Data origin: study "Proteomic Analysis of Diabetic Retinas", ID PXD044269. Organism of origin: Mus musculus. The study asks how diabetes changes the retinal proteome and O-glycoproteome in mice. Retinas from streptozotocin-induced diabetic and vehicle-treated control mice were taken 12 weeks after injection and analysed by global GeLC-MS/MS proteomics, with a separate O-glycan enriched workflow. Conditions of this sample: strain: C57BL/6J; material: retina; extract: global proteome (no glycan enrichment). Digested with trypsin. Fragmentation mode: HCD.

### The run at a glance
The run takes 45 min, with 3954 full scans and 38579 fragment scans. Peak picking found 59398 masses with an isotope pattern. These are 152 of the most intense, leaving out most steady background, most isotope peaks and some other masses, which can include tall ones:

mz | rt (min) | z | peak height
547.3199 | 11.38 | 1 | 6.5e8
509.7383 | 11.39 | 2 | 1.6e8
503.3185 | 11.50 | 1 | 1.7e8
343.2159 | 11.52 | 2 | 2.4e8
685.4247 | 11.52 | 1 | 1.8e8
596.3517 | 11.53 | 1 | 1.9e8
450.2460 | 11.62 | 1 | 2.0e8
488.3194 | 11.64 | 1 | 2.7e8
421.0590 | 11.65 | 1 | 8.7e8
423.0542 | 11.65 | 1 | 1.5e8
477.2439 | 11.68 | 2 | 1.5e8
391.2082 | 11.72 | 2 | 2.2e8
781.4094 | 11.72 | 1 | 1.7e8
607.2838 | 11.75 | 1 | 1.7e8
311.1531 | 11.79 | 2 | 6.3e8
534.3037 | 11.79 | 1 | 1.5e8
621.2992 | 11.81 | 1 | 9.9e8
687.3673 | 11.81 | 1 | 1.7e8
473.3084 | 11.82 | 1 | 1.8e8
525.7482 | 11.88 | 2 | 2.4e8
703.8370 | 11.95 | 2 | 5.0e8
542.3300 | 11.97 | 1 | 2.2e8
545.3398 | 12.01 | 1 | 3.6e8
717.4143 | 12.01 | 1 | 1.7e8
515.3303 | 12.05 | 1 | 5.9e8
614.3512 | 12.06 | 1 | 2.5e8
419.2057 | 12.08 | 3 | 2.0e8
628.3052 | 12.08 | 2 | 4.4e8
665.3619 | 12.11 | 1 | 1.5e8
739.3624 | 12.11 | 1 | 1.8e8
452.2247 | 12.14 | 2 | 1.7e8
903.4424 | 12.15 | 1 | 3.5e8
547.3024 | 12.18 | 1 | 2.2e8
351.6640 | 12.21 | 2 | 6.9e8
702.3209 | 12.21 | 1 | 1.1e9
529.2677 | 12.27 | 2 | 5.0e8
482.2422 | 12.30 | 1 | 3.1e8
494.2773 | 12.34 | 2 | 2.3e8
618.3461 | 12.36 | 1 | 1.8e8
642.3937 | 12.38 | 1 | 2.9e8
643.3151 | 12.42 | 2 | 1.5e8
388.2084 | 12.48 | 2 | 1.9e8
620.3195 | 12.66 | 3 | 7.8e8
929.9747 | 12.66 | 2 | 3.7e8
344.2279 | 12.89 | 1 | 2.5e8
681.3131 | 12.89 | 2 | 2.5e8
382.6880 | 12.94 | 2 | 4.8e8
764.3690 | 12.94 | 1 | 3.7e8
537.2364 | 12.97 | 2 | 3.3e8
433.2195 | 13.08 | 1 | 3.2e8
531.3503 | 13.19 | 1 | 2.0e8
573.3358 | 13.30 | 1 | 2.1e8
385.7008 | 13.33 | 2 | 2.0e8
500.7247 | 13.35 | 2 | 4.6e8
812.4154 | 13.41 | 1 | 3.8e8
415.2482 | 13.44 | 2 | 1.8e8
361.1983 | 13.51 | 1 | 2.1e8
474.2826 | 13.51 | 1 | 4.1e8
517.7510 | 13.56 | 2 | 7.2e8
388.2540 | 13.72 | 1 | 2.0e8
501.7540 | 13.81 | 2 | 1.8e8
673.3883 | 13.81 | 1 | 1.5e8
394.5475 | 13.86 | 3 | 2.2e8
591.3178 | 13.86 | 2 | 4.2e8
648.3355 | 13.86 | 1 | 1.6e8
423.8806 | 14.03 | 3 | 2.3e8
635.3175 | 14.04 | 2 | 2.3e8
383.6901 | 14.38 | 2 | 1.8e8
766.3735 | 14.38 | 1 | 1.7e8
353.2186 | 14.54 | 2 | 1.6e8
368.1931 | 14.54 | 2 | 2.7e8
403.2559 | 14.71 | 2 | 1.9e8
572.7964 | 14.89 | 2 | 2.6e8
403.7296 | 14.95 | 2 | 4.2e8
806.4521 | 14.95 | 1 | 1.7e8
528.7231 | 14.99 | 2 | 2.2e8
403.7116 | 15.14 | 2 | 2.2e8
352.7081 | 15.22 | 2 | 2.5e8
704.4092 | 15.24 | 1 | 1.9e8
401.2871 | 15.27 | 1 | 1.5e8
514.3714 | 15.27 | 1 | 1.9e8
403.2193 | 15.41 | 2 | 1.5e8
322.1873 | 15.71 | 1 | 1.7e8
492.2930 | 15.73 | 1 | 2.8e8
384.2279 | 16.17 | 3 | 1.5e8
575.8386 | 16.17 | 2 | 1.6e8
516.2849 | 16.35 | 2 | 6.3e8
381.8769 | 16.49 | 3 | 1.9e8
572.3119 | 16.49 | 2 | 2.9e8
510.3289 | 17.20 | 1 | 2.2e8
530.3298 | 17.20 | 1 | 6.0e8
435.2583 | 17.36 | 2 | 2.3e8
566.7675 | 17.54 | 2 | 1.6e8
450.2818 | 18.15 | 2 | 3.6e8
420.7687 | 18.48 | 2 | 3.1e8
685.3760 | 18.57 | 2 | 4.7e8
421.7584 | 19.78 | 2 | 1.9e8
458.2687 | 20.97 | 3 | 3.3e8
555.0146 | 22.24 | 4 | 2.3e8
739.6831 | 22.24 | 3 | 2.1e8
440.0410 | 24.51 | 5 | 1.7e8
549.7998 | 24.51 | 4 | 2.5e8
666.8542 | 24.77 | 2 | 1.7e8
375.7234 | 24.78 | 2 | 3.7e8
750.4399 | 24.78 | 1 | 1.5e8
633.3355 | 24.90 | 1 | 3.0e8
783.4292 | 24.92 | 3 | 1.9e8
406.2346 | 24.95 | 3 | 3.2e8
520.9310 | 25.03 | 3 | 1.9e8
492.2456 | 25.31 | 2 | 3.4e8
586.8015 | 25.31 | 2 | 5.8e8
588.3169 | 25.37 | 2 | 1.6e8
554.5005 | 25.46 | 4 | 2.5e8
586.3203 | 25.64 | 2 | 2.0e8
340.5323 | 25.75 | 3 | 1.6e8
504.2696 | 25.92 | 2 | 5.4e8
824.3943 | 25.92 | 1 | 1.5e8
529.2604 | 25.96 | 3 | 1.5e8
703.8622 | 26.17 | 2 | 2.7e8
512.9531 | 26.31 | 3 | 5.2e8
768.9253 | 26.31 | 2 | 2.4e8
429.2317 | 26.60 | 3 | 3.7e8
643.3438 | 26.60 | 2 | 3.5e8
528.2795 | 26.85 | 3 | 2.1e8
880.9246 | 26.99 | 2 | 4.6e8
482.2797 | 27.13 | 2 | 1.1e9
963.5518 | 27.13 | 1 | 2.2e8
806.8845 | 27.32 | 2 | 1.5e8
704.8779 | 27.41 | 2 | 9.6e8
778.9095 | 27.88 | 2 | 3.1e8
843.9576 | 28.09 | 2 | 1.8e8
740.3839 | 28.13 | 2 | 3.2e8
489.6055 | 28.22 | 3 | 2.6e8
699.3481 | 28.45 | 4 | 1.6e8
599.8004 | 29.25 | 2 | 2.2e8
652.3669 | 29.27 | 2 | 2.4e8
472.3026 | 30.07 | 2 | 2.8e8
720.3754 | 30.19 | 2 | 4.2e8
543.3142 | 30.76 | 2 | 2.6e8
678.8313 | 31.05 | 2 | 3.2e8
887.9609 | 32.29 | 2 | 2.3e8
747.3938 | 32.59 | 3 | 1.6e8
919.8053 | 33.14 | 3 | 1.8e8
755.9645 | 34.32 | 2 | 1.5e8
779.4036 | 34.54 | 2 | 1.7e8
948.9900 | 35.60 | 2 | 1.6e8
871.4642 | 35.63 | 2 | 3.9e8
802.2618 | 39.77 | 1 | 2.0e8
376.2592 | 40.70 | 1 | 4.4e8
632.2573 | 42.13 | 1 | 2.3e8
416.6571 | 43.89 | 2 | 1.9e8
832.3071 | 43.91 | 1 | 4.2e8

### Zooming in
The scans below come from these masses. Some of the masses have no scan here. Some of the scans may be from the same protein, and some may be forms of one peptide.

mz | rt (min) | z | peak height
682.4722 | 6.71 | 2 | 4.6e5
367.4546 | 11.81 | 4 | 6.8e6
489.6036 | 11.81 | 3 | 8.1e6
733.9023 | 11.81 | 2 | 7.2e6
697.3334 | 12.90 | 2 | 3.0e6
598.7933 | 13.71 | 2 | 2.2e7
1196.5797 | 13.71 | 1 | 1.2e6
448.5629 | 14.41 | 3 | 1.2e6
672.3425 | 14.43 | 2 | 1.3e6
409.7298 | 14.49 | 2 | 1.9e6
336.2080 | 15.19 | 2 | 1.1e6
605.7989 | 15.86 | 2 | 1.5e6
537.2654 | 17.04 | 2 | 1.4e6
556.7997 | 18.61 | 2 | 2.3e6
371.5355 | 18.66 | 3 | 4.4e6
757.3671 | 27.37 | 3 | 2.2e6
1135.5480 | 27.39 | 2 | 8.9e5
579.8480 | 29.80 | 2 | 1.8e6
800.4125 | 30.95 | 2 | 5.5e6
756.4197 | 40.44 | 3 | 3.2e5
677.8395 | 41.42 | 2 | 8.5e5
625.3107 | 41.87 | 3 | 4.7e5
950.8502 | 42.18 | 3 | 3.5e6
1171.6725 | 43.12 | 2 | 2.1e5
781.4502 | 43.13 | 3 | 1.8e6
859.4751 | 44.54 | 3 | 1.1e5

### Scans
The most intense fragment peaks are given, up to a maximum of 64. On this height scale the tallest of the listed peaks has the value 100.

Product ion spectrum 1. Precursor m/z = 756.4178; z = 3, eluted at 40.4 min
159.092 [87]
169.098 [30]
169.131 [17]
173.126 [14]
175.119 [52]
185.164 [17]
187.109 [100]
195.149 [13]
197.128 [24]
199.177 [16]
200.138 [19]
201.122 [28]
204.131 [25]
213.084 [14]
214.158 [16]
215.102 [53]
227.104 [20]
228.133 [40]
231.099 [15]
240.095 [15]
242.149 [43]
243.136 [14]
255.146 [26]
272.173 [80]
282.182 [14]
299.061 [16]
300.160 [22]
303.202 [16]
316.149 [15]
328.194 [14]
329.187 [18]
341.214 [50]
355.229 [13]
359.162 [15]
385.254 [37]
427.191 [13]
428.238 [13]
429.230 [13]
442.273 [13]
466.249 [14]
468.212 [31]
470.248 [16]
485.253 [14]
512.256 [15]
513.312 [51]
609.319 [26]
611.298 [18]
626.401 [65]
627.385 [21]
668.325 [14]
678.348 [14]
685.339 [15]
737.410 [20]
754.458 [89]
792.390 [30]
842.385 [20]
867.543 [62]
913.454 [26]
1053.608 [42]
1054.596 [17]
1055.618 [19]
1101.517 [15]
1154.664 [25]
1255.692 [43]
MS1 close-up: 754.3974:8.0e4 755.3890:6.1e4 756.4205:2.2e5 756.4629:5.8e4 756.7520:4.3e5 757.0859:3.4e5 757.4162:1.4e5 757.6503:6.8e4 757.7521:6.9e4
Leading candidate: DVTEQLNLVTTWLQLQIPR [0.99]
Peak labels: y1 at 175.119; y2 at 272.173; y3 at 385.254; y4 at 513.312; y5 at 626.401; y6 at 754.458; y7 at 867.543; y8 at 1053.608; y9 at 1154.664; y10 at 1255.692; b2 at 215.102; b3 at 316.149; b8 at 913.454; y2-NH3 at 255.146; b6-H2O at 668.325; a2 at 187.109; int LN-CO at 200.138; int VT at 201.122; int TE-H2O at 213.084; int LN at 228.133; int TE at 231.099; int QL at 242.149; imm. W at 159.092

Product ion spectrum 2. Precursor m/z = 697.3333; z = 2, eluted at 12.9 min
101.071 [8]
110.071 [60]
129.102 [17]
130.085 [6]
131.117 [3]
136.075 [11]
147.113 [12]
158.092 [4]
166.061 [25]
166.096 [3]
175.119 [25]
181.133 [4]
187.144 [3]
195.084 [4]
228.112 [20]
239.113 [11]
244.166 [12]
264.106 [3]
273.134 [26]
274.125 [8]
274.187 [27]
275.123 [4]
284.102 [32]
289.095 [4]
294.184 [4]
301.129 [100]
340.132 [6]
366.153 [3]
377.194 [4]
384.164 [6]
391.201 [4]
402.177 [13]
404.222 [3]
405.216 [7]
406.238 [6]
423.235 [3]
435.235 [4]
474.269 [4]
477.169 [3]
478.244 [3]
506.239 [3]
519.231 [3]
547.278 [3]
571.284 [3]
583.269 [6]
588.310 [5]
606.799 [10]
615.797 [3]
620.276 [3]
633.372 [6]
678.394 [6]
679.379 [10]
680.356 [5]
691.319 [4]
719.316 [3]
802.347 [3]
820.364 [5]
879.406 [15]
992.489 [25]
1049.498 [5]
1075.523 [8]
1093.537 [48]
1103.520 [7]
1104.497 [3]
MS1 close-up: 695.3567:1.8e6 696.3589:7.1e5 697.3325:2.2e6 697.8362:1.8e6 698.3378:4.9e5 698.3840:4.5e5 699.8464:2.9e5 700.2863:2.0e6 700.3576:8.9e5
Leading candidate: YHTIN(-17.03)GHNAEVR [0.55]; alternatively YHTINGHN(-17.03)AEVR [0.15]
The peaks do not settle the modification site.
Peak labels (top candidate): y1 at 175.119; y2 at 274.187; y4 at 474.269; y5 at 588.310; y8 at 879.406; y9 at 992.489; y10 at 1093.537; y10(2+) at 547.278; y11(2+) at 615.797; b2 at 301.129; b3 at 402.177; y1-NH3 at 158.092; y5-NH3 at 571.284; y10-H2O at 1075.523; y11-H2O(2+) at 606.799; b3-H2O at 384.164; a2 at 273.134; int HT at 239.113; imm. H at 110.071; imm. Y at 136.075

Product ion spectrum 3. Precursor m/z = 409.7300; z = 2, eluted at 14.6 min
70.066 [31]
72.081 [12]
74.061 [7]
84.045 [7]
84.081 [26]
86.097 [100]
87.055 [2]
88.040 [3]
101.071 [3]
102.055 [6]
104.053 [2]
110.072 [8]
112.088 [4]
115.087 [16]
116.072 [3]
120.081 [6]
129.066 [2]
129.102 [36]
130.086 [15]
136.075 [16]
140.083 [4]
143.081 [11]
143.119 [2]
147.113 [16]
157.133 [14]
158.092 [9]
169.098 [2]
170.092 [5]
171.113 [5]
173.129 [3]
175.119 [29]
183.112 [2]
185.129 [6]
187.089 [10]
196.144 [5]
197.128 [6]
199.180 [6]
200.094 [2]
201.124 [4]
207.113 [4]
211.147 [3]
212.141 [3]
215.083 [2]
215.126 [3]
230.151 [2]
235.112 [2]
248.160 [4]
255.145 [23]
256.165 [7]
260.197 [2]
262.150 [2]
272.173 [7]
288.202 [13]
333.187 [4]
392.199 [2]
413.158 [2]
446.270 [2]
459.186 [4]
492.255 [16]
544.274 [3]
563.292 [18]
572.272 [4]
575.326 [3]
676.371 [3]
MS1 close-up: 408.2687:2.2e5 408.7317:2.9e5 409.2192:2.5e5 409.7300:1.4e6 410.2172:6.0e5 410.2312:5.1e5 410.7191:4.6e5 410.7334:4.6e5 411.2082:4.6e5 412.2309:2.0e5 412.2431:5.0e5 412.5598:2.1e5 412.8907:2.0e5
Leading candidate: AALAGYPR [0.98]
Peak labels: y1 at 175.119; y2 at 272.173; y4 at 492.255; y5 at 563.292; y6 at 676.371; b2 at 143.081; b3 at 256.165; y1-NH3 at 158.092; y2-NH3 at 255.145; a2 at 115.087; int AG-CO at 101.071; int AG at 129.066; int AL-CO at 157.133; int AL at 185.129; imm. P at 70.066; imm. L/I at 86.097; imm. R-NH3 at 112.088; imm. Y at 136.075

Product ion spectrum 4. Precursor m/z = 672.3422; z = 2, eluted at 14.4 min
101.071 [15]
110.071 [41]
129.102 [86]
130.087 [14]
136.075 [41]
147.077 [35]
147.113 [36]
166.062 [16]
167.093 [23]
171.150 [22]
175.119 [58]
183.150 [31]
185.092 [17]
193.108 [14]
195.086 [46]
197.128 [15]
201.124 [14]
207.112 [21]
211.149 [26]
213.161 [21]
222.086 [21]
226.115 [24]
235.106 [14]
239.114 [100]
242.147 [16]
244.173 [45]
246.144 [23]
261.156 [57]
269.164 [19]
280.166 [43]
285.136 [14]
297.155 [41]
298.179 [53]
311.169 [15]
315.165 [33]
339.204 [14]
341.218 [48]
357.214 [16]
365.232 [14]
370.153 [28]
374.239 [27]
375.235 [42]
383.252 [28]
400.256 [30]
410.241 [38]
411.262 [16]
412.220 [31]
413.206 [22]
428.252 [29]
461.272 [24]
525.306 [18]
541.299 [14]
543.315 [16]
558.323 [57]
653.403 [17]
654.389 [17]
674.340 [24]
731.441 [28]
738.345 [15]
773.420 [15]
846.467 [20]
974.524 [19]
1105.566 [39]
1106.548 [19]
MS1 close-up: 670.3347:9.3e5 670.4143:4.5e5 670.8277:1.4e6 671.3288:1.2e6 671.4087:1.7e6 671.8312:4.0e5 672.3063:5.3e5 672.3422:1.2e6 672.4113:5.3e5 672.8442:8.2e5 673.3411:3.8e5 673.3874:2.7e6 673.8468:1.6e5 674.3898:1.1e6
Leading candidate: THMQDLKDVTR [0.99]
Peak labels: y1 at 175.119; y3 at 375.235; y6 at 731.441; y7 at 846.467; y8 at 974.524; y9 at 1105.566; b2 at 239.114; b3 at 370.153; y6-H2O(2+) at 357.214; imm. Q at 101.071; imm. H at 110.071

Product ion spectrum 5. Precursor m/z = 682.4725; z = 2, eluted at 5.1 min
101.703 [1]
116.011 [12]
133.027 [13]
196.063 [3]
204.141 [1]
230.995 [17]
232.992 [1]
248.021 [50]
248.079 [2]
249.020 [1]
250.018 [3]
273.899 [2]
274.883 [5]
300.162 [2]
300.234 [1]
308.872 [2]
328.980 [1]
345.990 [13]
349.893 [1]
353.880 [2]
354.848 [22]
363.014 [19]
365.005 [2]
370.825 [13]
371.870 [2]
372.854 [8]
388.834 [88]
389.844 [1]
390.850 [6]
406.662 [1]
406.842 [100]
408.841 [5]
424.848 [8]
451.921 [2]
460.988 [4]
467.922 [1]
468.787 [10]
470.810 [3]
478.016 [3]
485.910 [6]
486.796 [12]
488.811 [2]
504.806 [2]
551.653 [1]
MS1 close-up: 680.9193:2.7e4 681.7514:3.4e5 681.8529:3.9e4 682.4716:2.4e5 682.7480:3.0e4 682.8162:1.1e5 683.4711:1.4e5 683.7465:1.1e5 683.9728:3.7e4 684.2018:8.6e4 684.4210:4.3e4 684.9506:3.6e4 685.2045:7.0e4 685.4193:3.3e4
Leading candidate: not identified

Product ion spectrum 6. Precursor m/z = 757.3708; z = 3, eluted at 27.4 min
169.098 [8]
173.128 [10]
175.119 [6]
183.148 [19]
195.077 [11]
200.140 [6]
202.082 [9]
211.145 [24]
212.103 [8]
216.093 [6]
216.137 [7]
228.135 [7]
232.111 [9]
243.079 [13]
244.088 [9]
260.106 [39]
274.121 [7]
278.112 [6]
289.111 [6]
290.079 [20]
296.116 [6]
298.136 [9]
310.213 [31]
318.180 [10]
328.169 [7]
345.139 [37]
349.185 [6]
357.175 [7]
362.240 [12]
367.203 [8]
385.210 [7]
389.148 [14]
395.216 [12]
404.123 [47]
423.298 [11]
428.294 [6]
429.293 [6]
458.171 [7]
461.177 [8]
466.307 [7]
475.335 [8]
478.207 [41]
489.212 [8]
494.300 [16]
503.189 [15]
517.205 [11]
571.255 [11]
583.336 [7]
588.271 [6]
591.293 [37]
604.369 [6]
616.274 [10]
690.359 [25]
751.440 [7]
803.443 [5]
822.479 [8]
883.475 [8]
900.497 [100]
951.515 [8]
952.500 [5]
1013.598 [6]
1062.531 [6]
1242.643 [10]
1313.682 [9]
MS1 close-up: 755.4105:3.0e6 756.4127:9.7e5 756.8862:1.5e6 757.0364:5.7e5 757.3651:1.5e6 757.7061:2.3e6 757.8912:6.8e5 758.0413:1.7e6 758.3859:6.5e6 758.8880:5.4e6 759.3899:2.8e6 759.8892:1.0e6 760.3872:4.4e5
Leading candidate: (-17.03)-QTTVSNSQQAYQEAFEISKK [0.90]
Peak labels: y3 at 362.240; y5 at 604.369; y6 at 751.440; y7 at 822.479; y8 at 951.515; y10 at 1242.643; y11 at 1313.682; b2-H2O at 195.077

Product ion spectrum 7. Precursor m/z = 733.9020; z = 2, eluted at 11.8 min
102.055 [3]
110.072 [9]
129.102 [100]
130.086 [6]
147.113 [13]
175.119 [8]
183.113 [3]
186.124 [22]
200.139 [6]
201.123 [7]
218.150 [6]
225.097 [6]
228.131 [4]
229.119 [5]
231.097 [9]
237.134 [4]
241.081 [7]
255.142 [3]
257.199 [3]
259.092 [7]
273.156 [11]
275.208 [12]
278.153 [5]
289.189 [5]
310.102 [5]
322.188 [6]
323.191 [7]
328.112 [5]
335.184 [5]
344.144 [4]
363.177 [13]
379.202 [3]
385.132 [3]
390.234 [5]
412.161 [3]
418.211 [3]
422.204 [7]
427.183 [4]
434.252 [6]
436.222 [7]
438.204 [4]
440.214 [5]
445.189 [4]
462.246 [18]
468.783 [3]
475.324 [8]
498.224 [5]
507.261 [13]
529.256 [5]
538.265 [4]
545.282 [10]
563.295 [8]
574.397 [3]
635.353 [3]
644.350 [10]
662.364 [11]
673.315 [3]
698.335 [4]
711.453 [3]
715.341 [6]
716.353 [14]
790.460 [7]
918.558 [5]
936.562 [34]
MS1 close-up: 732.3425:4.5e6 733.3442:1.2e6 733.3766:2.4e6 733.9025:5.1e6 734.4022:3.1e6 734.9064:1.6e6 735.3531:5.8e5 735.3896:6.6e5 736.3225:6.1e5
Leading candidate: EESGKPGAHVTVKK [0.99]
Peak labels: y1 at 147.113; y2 at 275.208; y4 at 475.324; y5 at 574.397; y6 at 711.453; y9 at 936.562; y9(2+) at 468.783; b2 at 259.092; y1-H2O at 129.102; y1-NH3 at 130.086; y2-H2O at 257.199; y9-H2O at 918.558; b2-H2O at 241.081; b3-H2O at 328.112; b4-H2O at 385.132; b9-H2O(2+) at 438.204; b11-H2O(2+) at 538.265; a1 at 102.055; a2 at 231.097; int SGK at 273.156; int PGAH at 363.177; int PGAHV at 462.246; int PGAHVT at 563.295; imm. H at 110.072

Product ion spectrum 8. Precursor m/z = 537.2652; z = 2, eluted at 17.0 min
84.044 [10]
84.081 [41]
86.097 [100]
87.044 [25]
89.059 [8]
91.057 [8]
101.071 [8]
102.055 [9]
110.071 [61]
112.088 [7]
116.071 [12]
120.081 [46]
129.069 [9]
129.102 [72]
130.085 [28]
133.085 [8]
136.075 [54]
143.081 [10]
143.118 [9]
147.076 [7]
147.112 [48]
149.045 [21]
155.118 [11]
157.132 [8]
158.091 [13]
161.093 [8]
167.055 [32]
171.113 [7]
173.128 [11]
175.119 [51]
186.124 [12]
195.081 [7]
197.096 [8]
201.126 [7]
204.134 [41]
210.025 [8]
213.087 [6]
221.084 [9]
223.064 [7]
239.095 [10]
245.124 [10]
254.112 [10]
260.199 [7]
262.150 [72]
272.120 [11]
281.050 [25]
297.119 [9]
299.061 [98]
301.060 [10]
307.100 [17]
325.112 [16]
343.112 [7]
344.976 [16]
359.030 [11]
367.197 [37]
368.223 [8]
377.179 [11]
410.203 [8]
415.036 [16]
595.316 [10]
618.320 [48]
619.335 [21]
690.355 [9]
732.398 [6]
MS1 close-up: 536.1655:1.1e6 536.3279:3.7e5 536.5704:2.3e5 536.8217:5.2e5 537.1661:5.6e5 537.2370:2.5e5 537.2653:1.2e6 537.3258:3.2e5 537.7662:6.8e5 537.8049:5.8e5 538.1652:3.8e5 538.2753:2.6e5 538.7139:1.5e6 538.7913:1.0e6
Leading candidate: (-18.01)-EGSSIGAIDSR [0.35]
Peak labels: y1 at 175.119; y2 at 262.150; y3 at 377.179; y6 at 618.320; y1-NH3 at 158.091; y2-NH3 at 245.124; b4-H2O at 325.112; a1 at 84.044; imm. L/I at 86.097; imm. E at 102.055; imm. R-NH3 at 112.088

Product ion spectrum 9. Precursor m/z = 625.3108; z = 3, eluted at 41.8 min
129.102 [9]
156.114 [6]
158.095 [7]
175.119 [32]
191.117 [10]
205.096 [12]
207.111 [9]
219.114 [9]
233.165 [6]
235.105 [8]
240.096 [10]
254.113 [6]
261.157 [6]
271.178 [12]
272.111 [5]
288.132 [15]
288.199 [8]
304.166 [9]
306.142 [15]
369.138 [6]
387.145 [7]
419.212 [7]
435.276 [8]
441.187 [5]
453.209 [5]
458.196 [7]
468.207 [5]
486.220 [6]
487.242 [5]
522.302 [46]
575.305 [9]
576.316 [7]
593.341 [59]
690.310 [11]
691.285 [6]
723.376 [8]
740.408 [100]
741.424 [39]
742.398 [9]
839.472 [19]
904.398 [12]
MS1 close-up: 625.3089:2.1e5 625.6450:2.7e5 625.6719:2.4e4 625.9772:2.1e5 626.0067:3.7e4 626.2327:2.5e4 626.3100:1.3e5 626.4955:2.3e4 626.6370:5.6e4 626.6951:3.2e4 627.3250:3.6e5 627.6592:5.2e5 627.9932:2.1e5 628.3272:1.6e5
Leading candidate: unknown

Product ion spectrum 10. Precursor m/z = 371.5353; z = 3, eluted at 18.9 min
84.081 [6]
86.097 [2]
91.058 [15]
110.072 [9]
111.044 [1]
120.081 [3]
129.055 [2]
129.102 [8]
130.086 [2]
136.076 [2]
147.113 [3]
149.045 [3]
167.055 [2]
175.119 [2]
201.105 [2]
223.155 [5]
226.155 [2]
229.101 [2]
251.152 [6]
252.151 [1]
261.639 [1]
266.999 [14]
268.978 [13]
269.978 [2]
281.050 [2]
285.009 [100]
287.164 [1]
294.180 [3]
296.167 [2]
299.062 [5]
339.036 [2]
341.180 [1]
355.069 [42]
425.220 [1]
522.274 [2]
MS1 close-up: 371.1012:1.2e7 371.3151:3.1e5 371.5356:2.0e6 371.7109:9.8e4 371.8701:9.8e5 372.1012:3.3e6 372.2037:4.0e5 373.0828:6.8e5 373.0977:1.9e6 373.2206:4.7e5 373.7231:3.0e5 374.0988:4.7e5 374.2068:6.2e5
Leading candidate: HLPKDPMFK [0.99]
Peak labels: y1 at 147.113; y2 at 294.180; y3 at 425.220; y4 at 522.274; y4(2+) at 261.639; b2 at 251.152; b5(2+) at 296.167; y1-H2O at 129.102; y1-NH3 at 130.086; b5-H2O(2+) at 287.164; a2 at 223.155; imm. K-NH3 at 84.081; imm. L/I at 86.097; imm. H at 110.072; imm. F at 120.081

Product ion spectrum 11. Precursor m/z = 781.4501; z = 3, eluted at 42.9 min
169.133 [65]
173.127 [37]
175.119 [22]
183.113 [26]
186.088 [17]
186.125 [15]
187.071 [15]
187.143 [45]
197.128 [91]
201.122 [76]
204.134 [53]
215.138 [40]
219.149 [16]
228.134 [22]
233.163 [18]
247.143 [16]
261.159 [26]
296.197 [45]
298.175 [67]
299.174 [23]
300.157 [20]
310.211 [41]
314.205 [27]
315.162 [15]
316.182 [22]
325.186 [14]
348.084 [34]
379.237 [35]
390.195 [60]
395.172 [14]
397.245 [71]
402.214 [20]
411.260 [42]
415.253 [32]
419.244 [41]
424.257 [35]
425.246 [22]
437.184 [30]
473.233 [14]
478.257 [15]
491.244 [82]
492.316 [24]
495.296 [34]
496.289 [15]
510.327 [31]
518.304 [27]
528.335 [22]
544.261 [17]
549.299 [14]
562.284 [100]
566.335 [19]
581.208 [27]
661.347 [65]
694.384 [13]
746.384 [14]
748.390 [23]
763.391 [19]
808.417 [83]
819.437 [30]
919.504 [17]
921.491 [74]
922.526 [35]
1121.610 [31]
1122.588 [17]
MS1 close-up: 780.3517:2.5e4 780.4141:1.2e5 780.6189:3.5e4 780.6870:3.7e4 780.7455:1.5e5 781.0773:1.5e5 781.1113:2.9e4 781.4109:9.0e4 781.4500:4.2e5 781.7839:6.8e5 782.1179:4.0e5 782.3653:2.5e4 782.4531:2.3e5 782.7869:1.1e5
Leading candidate: VTLTLPVLNAAQSIIFVATGEGK [0.99]
Peak labels: y2 at 204.134; y4 at 390.195; y5 at 491.244; y6 at 562.284; y7 at 661.347; y8 at 808.417; y9 at 921.491; y11 at 1121.610; b2 at 201.122; b3 at 314.205; b4 at 415.253; b5 at 528.335; y3-H2O at 315.162; y5-H2O at 473.233; y6-H2O at 544.261; b2-H2O at 183.113; b3-H2O at 296.197; b4-H2O at 397.245; b5-H2O at 510.327; a2 at 173.127; int PV-CO at 169.133; int NA at 186.088; int GE at 187.071; int TL-CO at 187.143; int PV at 197.128; int TL at 215.138; int FV-CO at 219.149; int LN at 228.134; int IF-CO at 233.163; int FV at 247.143; int IF at 261.159; int LPV at 310.211; int TLPV at 411.260

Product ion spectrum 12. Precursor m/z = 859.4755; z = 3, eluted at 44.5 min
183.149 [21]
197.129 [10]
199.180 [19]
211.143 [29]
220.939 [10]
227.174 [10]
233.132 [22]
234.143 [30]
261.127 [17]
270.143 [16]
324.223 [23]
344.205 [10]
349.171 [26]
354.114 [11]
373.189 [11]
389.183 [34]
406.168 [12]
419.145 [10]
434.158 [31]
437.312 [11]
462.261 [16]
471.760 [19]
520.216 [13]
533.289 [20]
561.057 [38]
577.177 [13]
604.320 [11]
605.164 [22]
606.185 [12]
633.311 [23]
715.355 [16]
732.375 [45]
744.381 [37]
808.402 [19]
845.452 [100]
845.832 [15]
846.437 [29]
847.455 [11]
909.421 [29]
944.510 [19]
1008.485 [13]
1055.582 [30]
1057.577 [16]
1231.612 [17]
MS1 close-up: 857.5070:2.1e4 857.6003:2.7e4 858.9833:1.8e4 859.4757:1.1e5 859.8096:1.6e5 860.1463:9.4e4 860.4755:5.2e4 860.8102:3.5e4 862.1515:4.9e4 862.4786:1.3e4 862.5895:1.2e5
Leading candidate: M(+15.99)LQMLVLPLIISSLVTGM(+15.99)AALDSK [0.90]; alternatively MLQM(+15.99)LVLPLIISSLVTGM(+15.99)AALDSK [0.05]
The peaks do not settle the modification site.
Peak labels (top candidate): y2 at 234.143; y3 at 349.171; y4 at 462.261; y5 at 533.289; y6 at 604.320; y8 at 808.402; y9 at 909.421; y10 at 1008.485; b2 at 261.127; b3 at 389.183; b4 at 520.216; b5 at 633.311; b6 at 732.375; b7 at 845.452; b9 at 1055.582; y8-CH4SO at 744.381; y11-CH4SO at 1057.577; b2-CH4SO at 197.129; b6-NH3 at 715.355; a2 at 233.132; int LP-CO at 183.149; int LI-CO at 199.180; int LP at 211.143; int LI at 227.174; int LQM at 373.189; int LPLI at 437.312

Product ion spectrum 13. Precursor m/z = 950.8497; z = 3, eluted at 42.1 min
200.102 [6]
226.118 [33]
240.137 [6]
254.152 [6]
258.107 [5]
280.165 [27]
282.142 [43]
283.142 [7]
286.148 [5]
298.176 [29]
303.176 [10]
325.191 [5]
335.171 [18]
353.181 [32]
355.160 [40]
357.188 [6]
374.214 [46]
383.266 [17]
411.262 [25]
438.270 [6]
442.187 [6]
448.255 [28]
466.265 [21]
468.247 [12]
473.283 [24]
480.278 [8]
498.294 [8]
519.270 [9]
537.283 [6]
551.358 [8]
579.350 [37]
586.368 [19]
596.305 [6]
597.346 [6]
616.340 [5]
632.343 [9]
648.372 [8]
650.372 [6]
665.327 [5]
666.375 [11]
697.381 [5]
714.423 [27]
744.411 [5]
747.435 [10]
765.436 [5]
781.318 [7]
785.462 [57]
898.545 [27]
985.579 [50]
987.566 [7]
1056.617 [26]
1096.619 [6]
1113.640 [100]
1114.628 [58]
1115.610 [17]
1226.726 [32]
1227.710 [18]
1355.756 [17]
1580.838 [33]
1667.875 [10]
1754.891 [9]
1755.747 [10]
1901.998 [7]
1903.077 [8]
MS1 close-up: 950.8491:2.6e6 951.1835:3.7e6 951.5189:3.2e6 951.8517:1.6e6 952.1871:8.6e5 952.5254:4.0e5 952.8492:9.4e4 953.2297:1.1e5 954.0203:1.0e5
Leading candidate: (+42.01)-AAPAPSLISVFSSPQELGASLAQLVAQR [0.99]
Peak labels: y2 at 303.176; y3 at 374.214; y4 at 473.283; y5 at 586.368; y6 at 714.423; y7 at 785.462; y8 at 898.545; y9 at 985.579; y10 at 1056.617; y11 at 1113.640; y12 at 1226.726; y13 at 1355.756; y16 at 1667.875; y18 at 1901.998; b3 at 282.142; b4 at 353.181; b11 at 1096.619; y2-NH3 at 286.148; y3-NH3 at 357.188; b4-H2O at 335.171; b7-H2O at 632.343; a3 at 254.152; int AQ at 200.102; int PQ at 226.118; int QE at 258.107; int PSL-H2O at 280.165; int PSL at 298.176; int PQE at 355.160; int PSLI at 411.262; int PAPSL at 466.265; int PQEL at 468.247; int PSLIS at 498.294; int PAPSLI at 579.350; int PQELGA at 596.305

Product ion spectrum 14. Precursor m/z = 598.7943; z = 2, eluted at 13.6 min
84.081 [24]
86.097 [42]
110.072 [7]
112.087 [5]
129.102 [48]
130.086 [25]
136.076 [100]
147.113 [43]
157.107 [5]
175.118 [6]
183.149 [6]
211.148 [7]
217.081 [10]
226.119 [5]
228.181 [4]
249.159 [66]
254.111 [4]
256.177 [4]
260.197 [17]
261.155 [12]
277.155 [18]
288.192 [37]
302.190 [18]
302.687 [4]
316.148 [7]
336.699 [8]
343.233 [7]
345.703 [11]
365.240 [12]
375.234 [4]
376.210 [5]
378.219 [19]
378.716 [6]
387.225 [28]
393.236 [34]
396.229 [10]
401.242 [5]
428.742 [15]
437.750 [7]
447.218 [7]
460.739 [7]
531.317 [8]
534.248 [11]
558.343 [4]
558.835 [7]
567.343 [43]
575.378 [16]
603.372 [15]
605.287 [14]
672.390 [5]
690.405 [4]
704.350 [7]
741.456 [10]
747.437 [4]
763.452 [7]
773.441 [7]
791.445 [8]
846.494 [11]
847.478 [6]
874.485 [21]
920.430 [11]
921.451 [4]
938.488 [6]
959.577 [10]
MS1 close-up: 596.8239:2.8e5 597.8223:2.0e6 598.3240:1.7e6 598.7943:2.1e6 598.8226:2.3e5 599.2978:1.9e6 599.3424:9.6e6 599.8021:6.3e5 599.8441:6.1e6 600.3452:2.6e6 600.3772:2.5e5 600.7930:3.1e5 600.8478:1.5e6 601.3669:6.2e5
Leading candidate: YLSEVASGENK [0.99]
Peak labels: y1 at 147.113; y2 at 261.155; y4 at 447.218; y5 at 534.248; y6 at 605.287; y7 at 704.350; y9 at 920.430; b2 at 277.155; y1-H2O at 129.102; y1-NH3 at 130.086; a2 at 249.159; int SEV at 316.148; imm. K-NH3 at 84.081; imm. L/I at 86.097; imm. Y at 136.076
Further peaks fit a co-eluting peptide: RVHPISTM(+15.99)IK, charge 2, m/z 599.34; its peaks: b2 at 256.177; y2 at 260.197; b3 at 393.236; b5 at 603.372; b6 at 690.405; b7 at 791.445; b8 at 938.488

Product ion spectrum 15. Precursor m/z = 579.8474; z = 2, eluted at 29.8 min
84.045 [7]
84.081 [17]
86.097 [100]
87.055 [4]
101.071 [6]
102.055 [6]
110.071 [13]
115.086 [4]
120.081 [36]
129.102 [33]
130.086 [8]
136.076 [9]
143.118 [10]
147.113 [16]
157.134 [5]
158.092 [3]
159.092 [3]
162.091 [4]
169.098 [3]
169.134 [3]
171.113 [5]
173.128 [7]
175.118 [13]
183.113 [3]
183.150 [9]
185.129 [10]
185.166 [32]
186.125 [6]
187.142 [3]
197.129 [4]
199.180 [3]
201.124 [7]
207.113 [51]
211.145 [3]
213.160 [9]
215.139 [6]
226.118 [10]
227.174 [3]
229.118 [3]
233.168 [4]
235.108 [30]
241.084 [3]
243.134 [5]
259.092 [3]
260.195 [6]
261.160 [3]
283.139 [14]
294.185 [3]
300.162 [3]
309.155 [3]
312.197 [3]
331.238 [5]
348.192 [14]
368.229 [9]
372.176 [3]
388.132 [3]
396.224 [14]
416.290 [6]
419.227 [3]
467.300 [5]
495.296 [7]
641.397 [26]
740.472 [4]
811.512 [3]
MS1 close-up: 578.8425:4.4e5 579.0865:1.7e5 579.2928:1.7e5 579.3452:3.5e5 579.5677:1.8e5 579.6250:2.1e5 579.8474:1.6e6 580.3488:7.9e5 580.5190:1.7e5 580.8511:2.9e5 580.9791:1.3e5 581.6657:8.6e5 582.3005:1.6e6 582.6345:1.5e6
Leading candidate: SFLAVPQGLVK [0.99]
Peak labels: y1 at 147.113; y4 at 416.290; y6 at 641.397; y7 at 740.472; y8 at 811.512; b2 at 235.108; b3 at 348.192; b4 at 419.227; y1-H2O at 129.102; y1-NH3 at 130.086; a2 at 207.113; int AV-CO at 143.118; int LA-CO at 157.134; int VP-CO at 169.134; int AV at 171.113; int LA at 185.129; int LV-CO at 185.166; int VP at 197.129; int LV at 213.160; int PQ at 226.118; int FL at 261.160; int PQG at 283.139; int AVPQ at 396.224; int PQGLV at 495.296; imm. Q-NH3 at 84.045; imm. K-NH3 at 84.081; imm. L/I at 86.097; imm. Q at 101.071; imm. F at 120.081

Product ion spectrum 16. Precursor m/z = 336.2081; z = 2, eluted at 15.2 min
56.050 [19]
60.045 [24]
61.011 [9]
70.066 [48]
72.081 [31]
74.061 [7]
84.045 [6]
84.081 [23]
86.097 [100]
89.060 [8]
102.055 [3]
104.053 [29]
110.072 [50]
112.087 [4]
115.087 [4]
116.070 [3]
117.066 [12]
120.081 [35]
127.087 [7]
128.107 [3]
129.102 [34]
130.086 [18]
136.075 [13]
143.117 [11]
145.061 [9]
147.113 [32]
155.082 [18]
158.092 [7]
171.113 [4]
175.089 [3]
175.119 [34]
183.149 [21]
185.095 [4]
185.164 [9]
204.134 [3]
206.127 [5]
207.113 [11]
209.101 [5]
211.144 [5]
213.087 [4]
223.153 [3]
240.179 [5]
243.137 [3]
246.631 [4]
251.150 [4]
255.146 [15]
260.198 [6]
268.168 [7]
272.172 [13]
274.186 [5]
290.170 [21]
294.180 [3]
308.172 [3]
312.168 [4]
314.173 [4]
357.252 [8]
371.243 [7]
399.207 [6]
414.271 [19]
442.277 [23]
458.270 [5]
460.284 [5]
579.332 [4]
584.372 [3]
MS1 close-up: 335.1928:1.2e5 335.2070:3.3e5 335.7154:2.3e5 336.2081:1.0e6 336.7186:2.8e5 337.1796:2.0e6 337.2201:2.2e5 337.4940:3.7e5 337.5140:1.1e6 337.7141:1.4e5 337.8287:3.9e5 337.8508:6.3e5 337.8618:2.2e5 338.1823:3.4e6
Leading candidate: SGLGPIK [0.99]
Peak labels: y1 at 147.113; y2 at 260.198; y3 at 357.252; y4 at 414.271; y6 at 584.372; b2 at 145.061; y1-H2O at 129.102; y1-NH3 at 130.086; a1 at 60.045; a2 at 117.066; imm. P at 70.066; imm. K-NH3 at 84.081; imm. L/I at 86.097

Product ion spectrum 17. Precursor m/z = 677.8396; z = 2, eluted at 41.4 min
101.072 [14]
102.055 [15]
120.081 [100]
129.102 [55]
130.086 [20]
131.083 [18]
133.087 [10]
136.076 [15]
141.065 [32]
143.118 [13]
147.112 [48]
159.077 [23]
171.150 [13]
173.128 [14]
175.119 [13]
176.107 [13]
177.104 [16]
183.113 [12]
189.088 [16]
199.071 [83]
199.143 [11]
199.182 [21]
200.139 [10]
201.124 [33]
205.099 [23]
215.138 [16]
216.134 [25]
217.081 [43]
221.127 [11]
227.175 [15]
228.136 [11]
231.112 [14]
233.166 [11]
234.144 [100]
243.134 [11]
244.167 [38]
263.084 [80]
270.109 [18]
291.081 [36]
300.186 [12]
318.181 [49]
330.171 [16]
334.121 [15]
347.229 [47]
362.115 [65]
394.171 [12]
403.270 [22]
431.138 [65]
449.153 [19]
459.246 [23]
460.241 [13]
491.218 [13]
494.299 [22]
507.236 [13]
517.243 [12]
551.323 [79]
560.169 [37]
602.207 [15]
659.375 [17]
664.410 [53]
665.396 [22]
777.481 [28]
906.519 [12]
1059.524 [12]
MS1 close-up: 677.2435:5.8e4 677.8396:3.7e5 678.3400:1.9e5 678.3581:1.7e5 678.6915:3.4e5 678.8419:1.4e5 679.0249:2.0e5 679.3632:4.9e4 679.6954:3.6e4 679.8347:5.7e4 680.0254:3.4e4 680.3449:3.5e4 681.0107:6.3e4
Leading candidate: C(+39.99)FASEIIGFLSK [0.75]
Peak labels: y1 at 147.112; y2 at 234.144; y3 at 347.229; y4 at 494.299; y5 at 551.323; y6 at 664.410; y7 at 777.481; y8 at 906.519; b2 at 291.081; b3 at 362.115; b4 at 449.153; y1-H2O at 129.102; y1-NH3 at 130.086; y2-H2O at 216.134; b4-H2O at 431.138; a2 at 263.084; a3 at 334.121; int AS-CO at 131.083; int AS-H2O at 141.065; int AS at 159.077; int LS-CO at 173.128; int GF-CO at 177.104; int LS-H2O at 183.113; int SE-CO at 189.088; int SE-H2O at 199.071; int II-CO at 199.182; int LS at 201.124; int GF at 205.099; int EI-CO at 215.138; int SE at 217.081; int II at 227.175; int EI at 243.134; int IGF at 318.181; imm. E at 102.055; imm. F at 120.081

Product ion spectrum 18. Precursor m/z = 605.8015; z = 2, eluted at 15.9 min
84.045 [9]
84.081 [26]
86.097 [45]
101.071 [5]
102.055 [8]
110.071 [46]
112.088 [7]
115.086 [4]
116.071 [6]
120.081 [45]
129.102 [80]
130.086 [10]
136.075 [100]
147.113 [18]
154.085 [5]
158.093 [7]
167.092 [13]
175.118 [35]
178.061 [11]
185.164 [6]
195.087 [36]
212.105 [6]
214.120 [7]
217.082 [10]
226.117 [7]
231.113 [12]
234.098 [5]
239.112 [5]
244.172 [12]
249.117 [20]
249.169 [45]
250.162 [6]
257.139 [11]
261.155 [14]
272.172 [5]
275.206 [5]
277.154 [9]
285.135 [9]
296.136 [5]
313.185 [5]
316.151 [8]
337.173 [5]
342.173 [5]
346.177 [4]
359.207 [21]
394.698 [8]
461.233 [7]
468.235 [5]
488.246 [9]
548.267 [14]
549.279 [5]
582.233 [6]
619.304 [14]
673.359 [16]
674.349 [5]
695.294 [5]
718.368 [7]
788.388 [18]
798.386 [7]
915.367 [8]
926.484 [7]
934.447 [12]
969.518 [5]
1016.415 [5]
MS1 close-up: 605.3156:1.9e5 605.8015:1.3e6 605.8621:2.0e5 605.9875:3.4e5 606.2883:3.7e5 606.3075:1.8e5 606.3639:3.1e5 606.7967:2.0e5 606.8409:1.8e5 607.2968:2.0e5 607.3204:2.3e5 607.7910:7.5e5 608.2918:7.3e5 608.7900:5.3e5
Relative to scan 14, the neutral mass is about 14.01 Da heavier. Recurring here: that scan's b2, y1 and y2. Shifted by that mass: scan 14's y4 to 461.233, y5 to 548.267, y6 to 619.304, y7 to 718.368, y9 to 934.447.
Leading candidate: YLSEVASGE(+14.02)NK [0.75]
Peak labels: y1 at 147.113; y2 at 261.155; y4 at 461.233; y5 at 548.267; y6 at 619.304; y7 at 718.368; y9 at 934.447; b2 at 277.154; y1-H2O at 129.102; y1-NH3 at 130.086; b3-H2O at 346.177; int SEV at 316.151; imm. E-H2O at 84.045; imm. K-NH3 at 84.081; imm. L/I at 86.097; imm. E at 102.055; imm. Y at 136.075

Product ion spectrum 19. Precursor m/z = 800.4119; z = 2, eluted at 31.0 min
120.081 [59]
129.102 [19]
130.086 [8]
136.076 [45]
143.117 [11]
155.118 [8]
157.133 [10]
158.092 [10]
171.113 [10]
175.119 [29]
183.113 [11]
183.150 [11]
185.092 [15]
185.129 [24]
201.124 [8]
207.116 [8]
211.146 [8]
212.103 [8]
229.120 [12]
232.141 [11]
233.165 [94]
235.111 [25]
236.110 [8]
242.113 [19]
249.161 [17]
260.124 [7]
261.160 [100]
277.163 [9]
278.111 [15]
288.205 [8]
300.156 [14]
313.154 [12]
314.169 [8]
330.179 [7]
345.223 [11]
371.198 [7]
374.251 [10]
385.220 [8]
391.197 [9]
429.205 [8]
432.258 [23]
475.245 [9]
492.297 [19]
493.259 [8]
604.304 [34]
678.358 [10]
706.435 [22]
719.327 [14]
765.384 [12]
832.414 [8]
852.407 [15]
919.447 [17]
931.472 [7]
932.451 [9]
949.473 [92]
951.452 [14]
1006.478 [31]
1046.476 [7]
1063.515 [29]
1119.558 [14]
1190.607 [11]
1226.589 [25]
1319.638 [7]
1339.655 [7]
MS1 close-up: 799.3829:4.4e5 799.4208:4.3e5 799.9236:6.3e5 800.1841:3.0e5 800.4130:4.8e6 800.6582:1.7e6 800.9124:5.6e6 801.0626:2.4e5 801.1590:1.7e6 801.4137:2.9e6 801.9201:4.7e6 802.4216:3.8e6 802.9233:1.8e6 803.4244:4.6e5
Leading candidate: LFIYNPSSGEFLGR [0.99]
Peak labels: y1 at 175.119; y2 at 232.141; y3 at 345.223; y4 at 492.297; y6 at 678.358; y7 at 765.384; y8 at 852.407; y9 at 949.473; y9(2+) at 475.245; y10 at 1063.515; y11 at 1226.589; y12 at 1339.655; b2 at 261.160; y1-NH3 at 158.092; y5-NH3 at 604.304; y9-H2O at 931.472; y9-NH3 at 932.451; y10-NH3 at 1046.476; a2 at 233.165; int LG-CO at 143.117; int LG at 171.113; int PS at 185.092; int NP at 212.103; int YN at 278.111; int IYN at 391.197; imm. F at 120.081; imm. Y at 136.076

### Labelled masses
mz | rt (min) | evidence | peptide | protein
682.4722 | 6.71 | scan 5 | unknown | -
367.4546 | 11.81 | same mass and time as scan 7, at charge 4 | EESGKPGAHVTVKK | Hnrnpa2b1
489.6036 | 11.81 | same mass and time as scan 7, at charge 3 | EESGKPGAHVTVKK | Hnrnpa2b1
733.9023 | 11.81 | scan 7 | EESGKPGAHVTVKK | Hnrnpa2b1
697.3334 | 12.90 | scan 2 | YHTIN(-17.03)GHNAEVR (uncertain) | Hnrnpa2b1, if the peptide is right
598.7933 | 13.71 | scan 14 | YLSEVASGENK | Ywhab
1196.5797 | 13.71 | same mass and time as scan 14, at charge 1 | YLSEVASGENK | Ywhab
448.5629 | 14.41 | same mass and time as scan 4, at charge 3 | THMQDLKDVTR | Septin4
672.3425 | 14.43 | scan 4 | THMQDLKDVTR | Septin4
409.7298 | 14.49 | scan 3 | AALAGYPR | Pafah1b3
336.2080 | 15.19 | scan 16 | SGLGPIK | Znf385a
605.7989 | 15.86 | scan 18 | YLSEVASGE(+14.02)NK (uncertain) | Ywhab, if the peptide is right
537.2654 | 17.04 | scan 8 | (-18.01)-EGSSIGAIDSR (only a guess) | Cs, if the peptide is right
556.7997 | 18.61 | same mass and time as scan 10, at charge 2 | HLPKDPMFK | Cs
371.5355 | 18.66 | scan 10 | HLPKDPMFK | Cs
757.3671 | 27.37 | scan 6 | (-17.03)-QTTVSNSQQAYQEAFEISKK | Ywhab
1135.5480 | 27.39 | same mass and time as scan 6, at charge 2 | (-17.03)-QTTVSNSQQAYQEAFEISKK | Ywhab
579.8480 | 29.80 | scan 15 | SFLAVPQGLVK | Glmn
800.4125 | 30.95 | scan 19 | LFIYNPSSGEFLGR | Atp1b3
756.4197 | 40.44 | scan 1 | DVTEQLNLVTTWLQLQIPR | Psme1
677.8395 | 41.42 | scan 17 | C(+39.99)FASEIIGFLSK (uncertain) | Glmn, if the peptide is right
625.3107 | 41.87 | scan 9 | unknown | -
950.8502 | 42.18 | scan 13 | (+42.01)-AAPAPSLISVFSSPQELGASLAQLVAQR | Pgls
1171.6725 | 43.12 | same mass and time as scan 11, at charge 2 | VTLTLPVLNAAQSIIFVATGEGK | Pgls
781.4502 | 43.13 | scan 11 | VTLTLPVLNAAQSIIFVATGEGK | Pgls
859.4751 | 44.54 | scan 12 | M(+15.99)LQMLVLPLIISSLVTGM(+15.99)AALDSK (site uncertain) | Slc1a3

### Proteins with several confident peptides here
- Scans 6 and 14: 2 peptides of 14-3-3 protein beta/alpha (Ywhab, Q9CQV8). These scans cover residues 130-160 of its 246 residues. Scan 18 may belong here too.
- Scans 11 and 13: 2 peptides of 6-phosphogluconolactonase (Pgls, Q9CQ60). These scans cover residues 2-29 and 186-208 of its 257 residues.